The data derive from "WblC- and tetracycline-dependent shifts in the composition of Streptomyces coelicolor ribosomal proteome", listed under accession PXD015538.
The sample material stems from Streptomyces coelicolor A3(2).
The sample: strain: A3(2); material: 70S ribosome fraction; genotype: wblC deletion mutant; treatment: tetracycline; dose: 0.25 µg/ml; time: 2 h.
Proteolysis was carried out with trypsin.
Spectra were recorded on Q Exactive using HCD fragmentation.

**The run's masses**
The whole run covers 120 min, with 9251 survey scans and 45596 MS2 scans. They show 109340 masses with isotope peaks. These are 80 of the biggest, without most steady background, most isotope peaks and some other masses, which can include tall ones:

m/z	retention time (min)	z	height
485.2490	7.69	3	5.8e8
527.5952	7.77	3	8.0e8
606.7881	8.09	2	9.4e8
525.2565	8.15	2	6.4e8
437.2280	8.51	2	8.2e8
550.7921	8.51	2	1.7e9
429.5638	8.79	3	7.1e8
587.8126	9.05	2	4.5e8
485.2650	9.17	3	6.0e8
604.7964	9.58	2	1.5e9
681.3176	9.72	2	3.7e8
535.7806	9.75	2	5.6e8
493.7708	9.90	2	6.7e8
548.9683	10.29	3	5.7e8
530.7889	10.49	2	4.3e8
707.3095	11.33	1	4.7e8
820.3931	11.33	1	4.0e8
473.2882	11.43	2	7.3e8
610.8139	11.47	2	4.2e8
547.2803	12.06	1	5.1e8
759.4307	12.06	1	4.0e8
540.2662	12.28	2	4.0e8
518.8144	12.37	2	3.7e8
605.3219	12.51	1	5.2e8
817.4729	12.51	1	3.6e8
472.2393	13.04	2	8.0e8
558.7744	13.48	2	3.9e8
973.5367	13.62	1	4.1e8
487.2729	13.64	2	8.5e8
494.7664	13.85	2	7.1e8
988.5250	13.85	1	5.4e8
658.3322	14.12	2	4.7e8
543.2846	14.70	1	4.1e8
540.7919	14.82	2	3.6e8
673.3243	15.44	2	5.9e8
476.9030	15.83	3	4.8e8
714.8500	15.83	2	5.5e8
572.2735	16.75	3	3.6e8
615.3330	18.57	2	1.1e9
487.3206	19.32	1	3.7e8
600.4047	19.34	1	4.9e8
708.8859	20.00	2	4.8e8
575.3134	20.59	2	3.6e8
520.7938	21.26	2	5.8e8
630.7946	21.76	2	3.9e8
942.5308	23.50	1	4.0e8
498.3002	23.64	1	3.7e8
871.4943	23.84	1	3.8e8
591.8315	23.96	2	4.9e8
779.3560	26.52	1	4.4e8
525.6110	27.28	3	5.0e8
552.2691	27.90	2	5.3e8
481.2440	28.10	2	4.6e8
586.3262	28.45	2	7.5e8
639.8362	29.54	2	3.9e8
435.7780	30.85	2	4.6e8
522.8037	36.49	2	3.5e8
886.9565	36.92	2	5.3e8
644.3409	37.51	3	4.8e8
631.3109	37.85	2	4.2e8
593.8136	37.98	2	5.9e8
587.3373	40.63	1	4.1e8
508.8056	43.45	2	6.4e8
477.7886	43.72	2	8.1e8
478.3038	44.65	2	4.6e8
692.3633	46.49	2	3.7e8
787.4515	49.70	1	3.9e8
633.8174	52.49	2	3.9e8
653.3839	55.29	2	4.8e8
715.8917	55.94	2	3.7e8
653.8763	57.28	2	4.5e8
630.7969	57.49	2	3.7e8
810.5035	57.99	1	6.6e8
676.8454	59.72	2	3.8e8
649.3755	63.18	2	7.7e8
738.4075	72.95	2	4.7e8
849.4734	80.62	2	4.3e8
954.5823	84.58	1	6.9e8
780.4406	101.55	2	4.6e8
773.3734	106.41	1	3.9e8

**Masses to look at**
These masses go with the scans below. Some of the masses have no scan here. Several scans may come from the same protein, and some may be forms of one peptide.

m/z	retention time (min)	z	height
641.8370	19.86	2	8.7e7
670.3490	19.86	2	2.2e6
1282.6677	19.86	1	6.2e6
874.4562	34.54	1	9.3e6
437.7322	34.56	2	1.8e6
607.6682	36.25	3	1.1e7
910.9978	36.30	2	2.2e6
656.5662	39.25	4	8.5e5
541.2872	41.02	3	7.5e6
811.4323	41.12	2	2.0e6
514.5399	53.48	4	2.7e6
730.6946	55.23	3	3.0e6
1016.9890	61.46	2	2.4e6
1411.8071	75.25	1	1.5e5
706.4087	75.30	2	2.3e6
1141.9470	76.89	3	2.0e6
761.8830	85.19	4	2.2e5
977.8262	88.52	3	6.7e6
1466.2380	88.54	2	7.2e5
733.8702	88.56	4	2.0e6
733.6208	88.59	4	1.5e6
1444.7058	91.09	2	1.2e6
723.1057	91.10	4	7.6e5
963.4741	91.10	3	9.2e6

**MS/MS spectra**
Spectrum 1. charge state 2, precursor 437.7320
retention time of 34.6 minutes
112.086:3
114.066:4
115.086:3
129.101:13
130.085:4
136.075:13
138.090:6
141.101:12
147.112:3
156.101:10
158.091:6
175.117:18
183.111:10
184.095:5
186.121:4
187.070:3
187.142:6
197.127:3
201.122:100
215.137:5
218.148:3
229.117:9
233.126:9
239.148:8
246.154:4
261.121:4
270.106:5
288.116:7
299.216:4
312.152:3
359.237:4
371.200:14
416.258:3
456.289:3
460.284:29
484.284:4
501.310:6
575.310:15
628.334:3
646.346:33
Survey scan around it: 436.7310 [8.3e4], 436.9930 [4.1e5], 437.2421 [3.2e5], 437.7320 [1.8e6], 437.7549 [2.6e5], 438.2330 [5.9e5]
Top hit: DLADTLAR
Certainty: almost certain, 99%
Protein: DUF5926 domain-containing protein (SCO3974, Q93J33)
Ion assignments: y1+ (175.12), y2+ (246.15), y3+ (359.24), y4+ (460.28), y5+ (575.31), y6+ (646.35), b2+ (229.12), y1-NH3+ (158.09), y6-H2O+ (628.33), a2+ (201.12), internal-AD (187.07), internal-TL-CO (187.14), internal-TL-H2O (197.13), internal-TL (215.14), internal-ADT-H2O (270.11), internal-ADT (288.12), imm. R-NH3 (112.09)

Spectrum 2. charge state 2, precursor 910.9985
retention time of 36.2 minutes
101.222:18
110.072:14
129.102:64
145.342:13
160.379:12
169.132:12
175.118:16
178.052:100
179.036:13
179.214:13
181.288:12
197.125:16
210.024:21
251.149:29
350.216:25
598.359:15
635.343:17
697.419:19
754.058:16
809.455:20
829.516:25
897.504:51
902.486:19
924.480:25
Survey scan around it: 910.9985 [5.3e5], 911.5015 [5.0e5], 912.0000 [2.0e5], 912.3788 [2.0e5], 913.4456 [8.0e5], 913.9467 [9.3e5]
Top hit: AKRPQLDDAEVPVVGAR
Certainty: highly likely, 90%
Protein: DUF5926 domain-containing protein (SCO3974, Q93J33)
Ion assignments: y1+ (175.12), y6+ (598.36), y7+ (697.42), y9+ (897.50), b7+ (809.46), b8+ (924.48), precursor-NH3++ (902.49)

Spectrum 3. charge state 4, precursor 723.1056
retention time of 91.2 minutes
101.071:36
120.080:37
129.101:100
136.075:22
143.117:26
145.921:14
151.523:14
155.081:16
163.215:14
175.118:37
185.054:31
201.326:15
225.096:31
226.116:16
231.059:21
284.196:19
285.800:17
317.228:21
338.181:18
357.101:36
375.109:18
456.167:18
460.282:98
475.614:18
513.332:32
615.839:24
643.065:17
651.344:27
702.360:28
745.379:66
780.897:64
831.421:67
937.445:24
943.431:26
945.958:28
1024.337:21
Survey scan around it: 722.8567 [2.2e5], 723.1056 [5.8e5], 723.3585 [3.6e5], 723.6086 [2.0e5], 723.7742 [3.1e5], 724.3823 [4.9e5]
Top hit: DDGSVLLGLQNDTASGDISRDLADTLAR picked at isotope +1
Certainty: more likely than not, 75%
Close rivals: DDGSVLLGLQ[+0.9840]NDTASGDISRDLADTLAR (less likely, 10%)
Protein: DUF5926 domain-containing protein (SCO3974, Q93J33)
Ion assignments, assuming the first: y1+ (175.12), y4+ (460.28), y11++ (615.84), y14++ (745.38), y15++ (780.90), y16++ (831.42), y18++ (945.96), b2+ (231.06), b4+ (375.11), y18-NH3++ (937.45), b4-H2O+ (357.10), b5-H2O+ (456.17), internal-LLG (284.20), imm. Q (101.07)

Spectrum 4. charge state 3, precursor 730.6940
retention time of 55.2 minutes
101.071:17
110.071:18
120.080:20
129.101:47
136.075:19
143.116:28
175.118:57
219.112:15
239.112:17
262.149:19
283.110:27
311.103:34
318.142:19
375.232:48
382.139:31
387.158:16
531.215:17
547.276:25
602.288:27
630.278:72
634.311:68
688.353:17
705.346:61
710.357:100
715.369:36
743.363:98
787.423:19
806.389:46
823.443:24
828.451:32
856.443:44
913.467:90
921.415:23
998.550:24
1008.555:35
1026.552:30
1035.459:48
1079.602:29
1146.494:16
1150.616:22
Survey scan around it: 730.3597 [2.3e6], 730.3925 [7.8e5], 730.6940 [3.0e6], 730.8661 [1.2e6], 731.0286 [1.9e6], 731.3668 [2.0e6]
Top hit: RDDGSVLLGLQNDTASGDISR picked at isotope +1
Certainty: almost certain, 99%
Protein: DUF5926 domain-containing protein (SCO3974, Q93J33)
Ion assignments: y1+ (175.12), y2+ (262.15), y3+ (375.23), y5+ (547.28), y6+ (634.31), y7+ (705.35), y8+ (806.39), y9+ (921.42), y10+ (1035.46), b3+ (387.16), b5+ (531.22), b6+ (630.28), b7+ (743.36), b8+ (856.44), b9+ (913.47), b10+ (1026.55), y11-NH3+ (1146.49), a6+ (602.29), a7+ (715.37), a8+ (828.45), a10+ (998.55), imm. Q (101.07)

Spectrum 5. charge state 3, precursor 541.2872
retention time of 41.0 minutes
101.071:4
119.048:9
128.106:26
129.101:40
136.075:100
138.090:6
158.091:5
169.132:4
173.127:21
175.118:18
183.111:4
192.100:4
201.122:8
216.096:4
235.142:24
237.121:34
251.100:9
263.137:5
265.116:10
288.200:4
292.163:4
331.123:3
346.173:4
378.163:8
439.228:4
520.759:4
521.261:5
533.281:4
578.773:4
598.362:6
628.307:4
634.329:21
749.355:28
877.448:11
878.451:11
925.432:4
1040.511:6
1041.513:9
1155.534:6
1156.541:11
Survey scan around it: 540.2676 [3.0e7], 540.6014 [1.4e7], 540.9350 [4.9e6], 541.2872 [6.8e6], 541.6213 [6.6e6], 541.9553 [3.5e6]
Top hit: RPQLDDAEVPVVGAR
Certainty: about even, 60%
Protein: DUF5926 domain-containing protein (SCO3974, Q93J33), if the peptide is right
Ion assignments: y1+ (175.12), y6+ (598.36), b8+ (925.43), y1-NH3+ (158.09), imm. Q (101.07)

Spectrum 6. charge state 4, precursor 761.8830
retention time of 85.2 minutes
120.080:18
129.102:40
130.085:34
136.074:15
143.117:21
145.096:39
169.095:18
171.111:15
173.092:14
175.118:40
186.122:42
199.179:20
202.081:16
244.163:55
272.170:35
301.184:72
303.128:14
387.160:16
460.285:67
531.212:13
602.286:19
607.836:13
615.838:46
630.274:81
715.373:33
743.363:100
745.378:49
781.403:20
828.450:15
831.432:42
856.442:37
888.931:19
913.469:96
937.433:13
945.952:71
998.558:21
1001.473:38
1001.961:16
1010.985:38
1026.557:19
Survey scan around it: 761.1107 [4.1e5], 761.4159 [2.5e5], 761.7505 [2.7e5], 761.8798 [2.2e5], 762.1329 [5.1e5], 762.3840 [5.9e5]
Top hit: RDDGSVLLGLQNDTASGDISRDLADTLAR
Certainty: almost certain, 99%
Protein: DUF5926 domain-containing protein (SCO3974, Q93J33)
Ion assignments: y1+ (175.12), y4+ (460.29), y11++ (615.84), y14++ (745.38), y16++ (831.43), y17++ (888.93), y18++ (945.95), b3+ (387.16), b5+ (531.21), b6+ (630.27), b7+ (743.36), b8+ (856.44), b9+ (913.47), b10+ (1026.56), y18-NH3++ (937.43), y19-NH3++ (1001.47), a6+ (602.29), a7+ (715.37), a8+ (828.45), a10+ (998.56), internal-LG-CO (143.12), internal-TA-CO (145.10), internal-LG (171.11), internal-TA (173.09)

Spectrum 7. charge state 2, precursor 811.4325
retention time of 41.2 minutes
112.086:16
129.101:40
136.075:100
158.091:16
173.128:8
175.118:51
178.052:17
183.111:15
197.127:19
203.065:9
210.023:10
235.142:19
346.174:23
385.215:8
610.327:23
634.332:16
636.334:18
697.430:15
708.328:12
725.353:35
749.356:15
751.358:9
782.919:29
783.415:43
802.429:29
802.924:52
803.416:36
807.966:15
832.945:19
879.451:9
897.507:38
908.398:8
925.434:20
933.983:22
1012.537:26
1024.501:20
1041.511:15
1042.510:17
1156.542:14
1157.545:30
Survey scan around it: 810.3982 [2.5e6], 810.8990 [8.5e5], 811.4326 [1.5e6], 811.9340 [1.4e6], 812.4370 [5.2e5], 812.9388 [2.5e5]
Compared with scan 2, this peptide measures about 199.13 Da lighter. The peaks in common include scan 2's y1+, y7+ and y9+. Shifted by that mass: that scan's b7+ to 610.33 (b5+ here), b8+ to 725.35 (b6+ here).
Top hit: RPQLDDAEVPVVGAR
Certainty: highly likely, 90%
Protein: DUF5926 domain-containing protein (SCO3974, Q93J33)
Ion assignments: y1+ (175.12), y7+ (697.43), y9+ (897.51), y10+ (1012.54), b5+ (610.33), b6+ (725.35), b8+ (925.43), b9+ (1024.50), y1-NH3+ (158.09), y4-NH3+ (385.22), b6-NH3+ (708.33), b8-NH3+ (908.40), precursor-H2O++ (802.43), precursor-NH3++ (802.92), imm. R-NH3 (112.09)

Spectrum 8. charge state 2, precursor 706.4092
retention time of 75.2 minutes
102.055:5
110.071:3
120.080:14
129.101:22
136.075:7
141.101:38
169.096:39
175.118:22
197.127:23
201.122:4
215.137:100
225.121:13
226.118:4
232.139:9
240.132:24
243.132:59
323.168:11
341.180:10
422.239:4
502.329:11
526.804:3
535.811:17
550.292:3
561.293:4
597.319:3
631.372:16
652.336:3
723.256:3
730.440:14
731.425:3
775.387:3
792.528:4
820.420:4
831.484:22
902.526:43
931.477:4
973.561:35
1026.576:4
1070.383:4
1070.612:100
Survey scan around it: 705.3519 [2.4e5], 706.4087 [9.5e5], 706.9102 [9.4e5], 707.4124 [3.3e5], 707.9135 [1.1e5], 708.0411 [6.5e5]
Top hit: ELVPAATVELTLR
Certainty: almost certain, 99%
Protein: DUF5926 domain-containing protein (SCO3974, Q93J33)
Ion assignments: y1+ (175.12), y4+ (502.33), y5+ (631.37), y6+ (730.44), y7+ (831.48), y8+ (902.53), y9+ (973.56), y10+ (1070.61), y10++ (535.81), b2+ (243.13), y10-H2O++ (526.80), b2-H2O+ (225.12), a1+ (102.06), a2+ (215.14), internal-PA-CO (141.10), internal-PA (169.10), internal-VP (197.13), internal-TV (201.12), internal-PAA (240.13), internal-PAAT (341.18)

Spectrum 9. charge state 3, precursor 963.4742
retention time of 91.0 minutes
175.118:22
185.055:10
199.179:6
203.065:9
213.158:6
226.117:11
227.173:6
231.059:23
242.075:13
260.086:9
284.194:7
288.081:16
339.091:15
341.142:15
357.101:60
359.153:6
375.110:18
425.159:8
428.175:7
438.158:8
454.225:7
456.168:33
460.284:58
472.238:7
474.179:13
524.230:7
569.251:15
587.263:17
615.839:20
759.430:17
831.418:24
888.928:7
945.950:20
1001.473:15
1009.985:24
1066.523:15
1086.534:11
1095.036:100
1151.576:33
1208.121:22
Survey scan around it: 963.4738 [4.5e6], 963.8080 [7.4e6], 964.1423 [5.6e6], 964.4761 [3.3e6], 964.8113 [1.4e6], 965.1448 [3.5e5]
Relative to scan 6, the neutral mass is about 156.10 Da lighter. The peaks in common include that scan's y1+, y4+, y11++, y16++, y17++ and y18++. Moved by the same mass: scan 6's b3+ to 231.06 (b2+ here), b5+ to 375.11 (b4+ here), b6+ to 474.18 (b5+ here), b7+ to 587.26 (b6+ here).
Top hit: DDGSVLLGLQNDTASGDISRDLADTLAR
Certainty: almost certain, 99%
Protein: DUF5926 domain-containing protein (SCO3974, Q93J33)
Ion assignments: y1+ (175.12), y4+ (460.28), y7+ (759.43), y11++ (615.84), y16++ (831.42), y17++ (888.93), y18++ (945.95), y19++ (1009.99), y20++ (1066.52), y21++ (1095.04), y22++ (1151.58), y23++ (1208.12), b2+ (231.06), b3+ (288.08), b4+ (375.11), b5+ (474.18), b6+ (587.26), y19-NH3++ (1001.47), b4-H2O+ (357.10), b5-H2O+ (456.17), b6-H2O+ (569.25), a2+ (203.07), a3+ (260.09), internal-LL-CO (199.18), internal-VL (213.16), internal-LL (227.17), internal-LLG (284.19), internal-DGSV (359.15)

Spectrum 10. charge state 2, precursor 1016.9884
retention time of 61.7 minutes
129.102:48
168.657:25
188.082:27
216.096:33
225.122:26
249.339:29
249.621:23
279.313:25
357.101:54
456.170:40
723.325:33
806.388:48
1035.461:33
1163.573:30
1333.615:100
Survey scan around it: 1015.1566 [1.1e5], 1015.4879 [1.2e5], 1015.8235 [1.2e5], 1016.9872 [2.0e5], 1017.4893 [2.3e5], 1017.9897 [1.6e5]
Top hit: DDGSVLLGLQNDTASGDISR
Certainty: about even, 60%
Protein: DUF5926 domain-containing protein (SCO3974, Q93J33), if the peptide is right
Ion assignments: y8+ (806.39), y10+ (1035.46), y13+ (1333.62), b4-H2O+ (357.10), b5-H2O+ (456.17), internal-ASG (216.10)

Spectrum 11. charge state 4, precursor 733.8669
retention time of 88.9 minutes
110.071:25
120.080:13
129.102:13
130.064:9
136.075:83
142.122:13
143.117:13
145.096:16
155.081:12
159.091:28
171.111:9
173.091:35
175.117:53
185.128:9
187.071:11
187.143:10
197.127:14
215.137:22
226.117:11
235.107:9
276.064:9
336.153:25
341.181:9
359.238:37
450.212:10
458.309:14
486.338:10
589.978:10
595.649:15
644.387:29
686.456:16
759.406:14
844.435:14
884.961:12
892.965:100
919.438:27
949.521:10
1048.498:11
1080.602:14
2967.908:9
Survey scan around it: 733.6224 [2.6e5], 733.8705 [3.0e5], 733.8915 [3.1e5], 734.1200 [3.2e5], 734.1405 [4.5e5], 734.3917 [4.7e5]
Top hit: TAAQ[+0.9840]ATTALVQRPFEGLAGEC[+57.0215]DWVALR
Certainty: about even, 40%
Close rivals: TAAQATTALVQ[+0.9840]RPFEGLAGEC[+57.0215]DWVALR (less likely, 35%); TAAQATTALVQRPFEGLAGEC[+57.0215]DWVALR picked at isotope +1 (less likely, 15%)
Protein: DUF5926 domain-containing protein (SCO3974, Q93J33)
Ion assignments, assuming the first: y1+ (175.12), y3+ (359.24), y4+ (458.31), y5+ (644.39), y6+ (759.41), y7+ (919.44), y8+ (1048.50), b2+ (173.09), b2-H2O+ (155.08), b3-H2O+ (226.12), a2+ (145.10), imm. F (120.08), imm. W (159.09)

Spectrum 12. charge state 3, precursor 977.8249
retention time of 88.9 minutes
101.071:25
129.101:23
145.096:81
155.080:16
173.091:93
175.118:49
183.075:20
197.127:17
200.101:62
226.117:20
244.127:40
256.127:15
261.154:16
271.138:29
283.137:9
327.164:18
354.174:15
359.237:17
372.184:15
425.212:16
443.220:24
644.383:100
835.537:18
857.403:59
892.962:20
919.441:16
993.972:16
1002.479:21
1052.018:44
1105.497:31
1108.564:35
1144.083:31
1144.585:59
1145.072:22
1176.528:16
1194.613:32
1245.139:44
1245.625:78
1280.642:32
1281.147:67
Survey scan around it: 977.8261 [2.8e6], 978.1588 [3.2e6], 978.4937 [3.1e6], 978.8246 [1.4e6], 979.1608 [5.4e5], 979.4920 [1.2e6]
Top hit: TAAQATTALVQRPFEGLAGEC[+57.0215]DWVALR
Certainty: almost certain, 99%
Protein: DUF5926 domain-containing protein (SCO3974, Q93J33)
Ion assignments: y1+ (175.12), y3+ (359.24), y5+ (644.38), y7+ (919.44), y9+ (1105.50), y10+ (1176.53), y17++ (1002.48), y18++ (1052.02), y19++ (1108.56), y20++ (1144.08), y21++ (1194.61), y22++ (1245.14), y23++ (1280.64), b2+ (173.09), b3+ (244.13), b4+ (372.18), b5+ (443.22), y17-NH3++ (993.97), b2-H2O+ (155.08), b3-H2O+ (226.12), b4-H2O+ (354.17), b5-H2O+ (425.21), a2+ (145.10), internal-AQ (200.10), internal-AAQ (271.14), imm. Q (101.07), y20++ isotope (1144.59), y23++ isotope (1281.15)

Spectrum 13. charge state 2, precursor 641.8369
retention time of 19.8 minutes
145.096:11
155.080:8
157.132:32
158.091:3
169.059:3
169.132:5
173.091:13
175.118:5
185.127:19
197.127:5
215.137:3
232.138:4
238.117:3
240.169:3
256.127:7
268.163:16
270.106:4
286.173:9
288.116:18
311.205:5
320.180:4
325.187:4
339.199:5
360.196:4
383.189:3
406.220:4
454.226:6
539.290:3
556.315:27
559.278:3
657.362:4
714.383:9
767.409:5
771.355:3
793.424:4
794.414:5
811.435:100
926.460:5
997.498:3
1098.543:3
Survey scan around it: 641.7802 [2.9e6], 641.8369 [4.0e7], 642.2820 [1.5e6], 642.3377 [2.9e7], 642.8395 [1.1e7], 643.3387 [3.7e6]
Top hit: ALTADPGTPVQGR
Certainty: almost certain, 99%
Protein: DUF5926 domain-containing protein (SCO3974, Q93J33)
Ion assignments: y1+ (175.12), y2+ (232.14), y3+ (360.20), y5+ (556.32), y6+ (657.36), y7+ (714.38), y8+ (811.44), y8++ (406.22), y9+ (926.46), y10+ (997.50), y11+ (1098.54), b2+ (185.13), b3+ (286.17), y1-NH3+ (158.09), y5-NH3+ (539.29), y6-H2O++ (320.18), y8-H2O+ (793.42), y8-NH3+ (794.41), b3-H2O+ (268.16), b4-H2O+ (339.20), b5-H2O+ (454.23), a2+ (157.13), internal-TA-CO (145.10), internal-PG (155.08), internal-PV-CO (169.13), internal-TA (173.09), internal-PV (197.13), internal-LT (215.14), internal-PGT-H2O (238.12), internal-PGT (256.13), internal-DPG (270.11), internal-TAD (288.12), internal-PVQ (325.19)

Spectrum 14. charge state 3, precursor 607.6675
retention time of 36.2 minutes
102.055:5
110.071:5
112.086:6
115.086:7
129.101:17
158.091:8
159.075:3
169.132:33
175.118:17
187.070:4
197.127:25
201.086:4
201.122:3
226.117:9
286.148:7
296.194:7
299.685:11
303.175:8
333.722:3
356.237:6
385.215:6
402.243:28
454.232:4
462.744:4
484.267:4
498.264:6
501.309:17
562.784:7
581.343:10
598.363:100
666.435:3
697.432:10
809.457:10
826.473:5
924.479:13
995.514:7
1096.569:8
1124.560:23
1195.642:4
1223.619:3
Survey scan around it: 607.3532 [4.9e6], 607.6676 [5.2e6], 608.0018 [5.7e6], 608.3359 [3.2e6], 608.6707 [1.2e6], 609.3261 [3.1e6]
Same neutral mass as scan 2, in a different charge state and at about the same time. Recurring here: scan 2's b7+, b8+, y1+, y6+ and y7+.
Top hit: AKRPQLDDAEVPVVGAR
Certainty: almost certain, 98%
Protein: DUF5926 domain-containing protein (SCO3974, Q93J33)
Ion assignments: y1+ (175.12), y3+ (303.18), y4+ (402.24), y5+ (501.31), y6+ (598.36), y6++ (299.69), y7+ (697.43), y8+ (826.47), b3+ (356.24), b5+ (581.34), b7+ (809.46), b8+ (924.48), b8++ (462.74), b9+ (995.51), b9++ (498.26), b10+ (1124.56), b10++ (562.78), b11+ (1223.62), y1-NH3+ (158.09), y3-NH3+ (286.15), y4-NH3+ (385.22), b8-NH3++ (454.23), a10+ (1096.57), internal-DA-CO (159.08), internal-VP-CO (169.13), internal-DA (187.07), internal-VP (197.13), internal-AE (201.09), internal-PQ (226.12), internal-VPV (296.19), imm. E (102.06), imm. R-NH3 (112.09)

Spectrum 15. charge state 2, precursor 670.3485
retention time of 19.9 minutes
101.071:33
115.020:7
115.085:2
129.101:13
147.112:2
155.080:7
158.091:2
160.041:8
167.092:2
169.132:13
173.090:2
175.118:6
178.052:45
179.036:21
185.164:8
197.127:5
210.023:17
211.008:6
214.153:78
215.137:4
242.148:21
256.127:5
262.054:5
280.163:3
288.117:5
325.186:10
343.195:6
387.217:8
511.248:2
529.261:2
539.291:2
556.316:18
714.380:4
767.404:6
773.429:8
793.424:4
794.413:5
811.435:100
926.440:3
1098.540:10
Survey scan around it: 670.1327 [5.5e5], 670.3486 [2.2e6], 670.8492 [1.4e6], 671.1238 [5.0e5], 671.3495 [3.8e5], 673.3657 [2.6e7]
Compared with scan 13, the neutral mass is about 57.02 Da heavier. The peaks in common include scan 13's y1+, y5+, y7+, y8+ and y11+. Moved by the same mass: scan 13's b2+ to 242.15, b3+ to 343.20.
Top hit: [+57.0215]-ALTADPGTPVQGR
Certainty: more likely than not, 70%
Protein: DUF5926 domain-containing protein (SCO3974, Q93J33), if the peptide is right
Ion assignments: y1+ (175.12), y5+ (556.32), y7+ (714.38), y8+ (811.44), y11+ (1098.54), b2+ (242.15), b3+ (343.20), b5+ (529.26), y1-NH3+ (158.09), y5-NH3+ (539.29), y8-H2O+ (793.42), y8-NH3+ (794.41), b3-H2O+ (325.19), b5-H2O+ (511.25), a1+ (101.07), a2+ (214.15), internal-PG (155.08), internal-PV-CO (169.13), internal-TA (173.09), internal-PV (197.13), internal-LT (215.14), internal-PGT (256.13), internal-TAD (288.12)

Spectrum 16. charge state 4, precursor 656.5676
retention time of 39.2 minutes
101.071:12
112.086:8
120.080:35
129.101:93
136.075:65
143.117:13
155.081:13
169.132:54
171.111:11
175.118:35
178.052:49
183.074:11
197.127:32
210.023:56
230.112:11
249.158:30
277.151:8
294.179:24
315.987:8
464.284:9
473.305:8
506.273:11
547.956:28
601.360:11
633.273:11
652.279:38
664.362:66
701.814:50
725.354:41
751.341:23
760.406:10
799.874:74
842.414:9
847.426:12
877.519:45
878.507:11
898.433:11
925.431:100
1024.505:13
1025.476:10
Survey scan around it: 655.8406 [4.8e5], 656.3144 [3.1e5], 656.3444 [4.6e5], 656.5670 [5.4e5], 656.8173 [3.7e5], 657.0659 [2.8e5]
Top hit: RPQLDDAEVPVVGAREPC[+57.0215]PC[+57.0215]GSGR picked at isotope +1
Certainty: highly likely, 90%
Protein: DUF5926 domain-containing protein (SCO3974, Q93J33)
Ion assignments: y1+ (175.12), y6+ (633.27), y12++ (652.28), y13++ (701.81), y14++ (751.34), y15++ (799.87), b6+ (725.35), b8+ (925.43), b9+ (1024.51), imm. Q (101.07), imm. R-NH3 (112.09)

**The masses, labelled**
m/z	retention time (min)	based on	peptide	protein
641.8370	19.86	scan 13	ALTADPGTPVQGR	DUF5926 domain-containing protein (Q93J33)
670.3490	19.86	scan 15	[+57.0215]-ALTADPGTPVQGR (uncertain)	DUF5926 domain-containing protein (Q93J33), if the peptide is right
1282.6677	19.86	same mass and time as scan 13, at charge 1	ALTADPGTPVQGR	DUF5926 domain-containing protein (Q93J33)
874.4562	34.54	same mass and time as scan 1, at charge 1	DLADTLAR	DUF5926 domain-containing protein (Q93J33)
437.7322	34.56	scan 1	DLADTLAR	DUF5926 domain-containing protein (Q93J33)
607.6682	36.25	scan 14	AKRPQLDDAEVPVVGAR	DUF5926 domain-containing protein (Q93J33)
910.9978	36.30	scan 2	AKRPQLDDAEVPVVGAR	DUF5926 domain-containing protein (Q93J33)
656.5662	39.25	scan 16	RPQLDDAEVPVVGAREPC[+57.0215]PC[+57.0215]GSGR picked at isotope +1	DUF5926 domain-containing protein (Q93J33)
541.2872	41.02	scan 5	RPQLDDAEVPVVGAR (uncertain)	DUF5926 domain-containing protein (Q93J33), if the peptide is right
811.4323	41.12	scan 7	RPQLDDAEVPVVGAR	DUF5926 domain-containing protein (Q93J33)
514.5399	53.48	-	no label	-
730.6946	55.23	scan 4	RDDGSVLLGLQNDTASGDISR picked at isotope +1	DUF5926 domain-containing protein (Q93J33)
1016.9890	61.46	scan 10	DDGSVLLGLQNDTASGDISR (uncertain)	DUF5926 domain-containing protein (Q93J33), if the peptide is right
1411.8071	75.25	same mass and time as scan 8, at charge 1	ELVPAATVELTLR	DUF5926 domain-containing protein (Q93J33)
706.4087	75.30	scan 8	ELVPAATVELTLR	DUF5926 domain-containing protein (Q93J33)
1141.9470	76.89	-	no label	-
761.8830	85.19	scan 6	RDDGSVLLGLQNDTASGDISRDLADTLAR	DUF5926 domain-containing protein (Q93J33)
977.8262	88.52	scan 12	TAAQATTALVQRPFEGLAGEC[+57.0215]DWVALR	DUF5926 domain-containing protein (Q93J33)
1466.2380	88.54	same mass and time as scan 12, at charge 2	TAAQATTALVQRPFEGLAGEC[+57.0215]DWVALR	DUF5926 domain-containing protein (Q93J33)
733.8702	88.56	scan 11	TAAQ[+0.9840]ATTALVQRPFEGLAGEC[+57.0215]DWVALR (uncertain)	DUF5926 domain-containing protein (Q93J33)
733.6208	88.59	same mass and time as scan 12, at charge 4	TAAQATTALVQRPFEGLAGEC[+57.0215]DWVALR	DUF5926 domain-containing protein (Q93J33)
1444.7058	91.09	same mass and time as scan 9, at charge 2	DDGSVLLGLQNDTASGDISRDLADTLAR	DUF5926 domain-containing protein (Q93J33)
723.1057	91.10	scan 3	DDGSVLLGLQNDTASGDISRDLADTLAR picked at isotope +1 (uncertain)	DUF5926 domain-containing protein (Q93J33)
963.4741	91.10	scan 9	DDGSVLLGLQNDTASGDISRDLADTLAR	DUF5926 domain-containing protein (Q93J33)

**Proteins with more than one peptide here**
- Scans 1, 2, 3, 4, 6, 7, 8, 9, 11, 12, 13, 14 and 16: 10 peptides of DUF5926 domain-containing protein (SCO3974, Q93J33). These scans cover residues 10-35, 44-83 and 108-149 of its 321 residues. Scans 5, 10 and 15 may belong here too.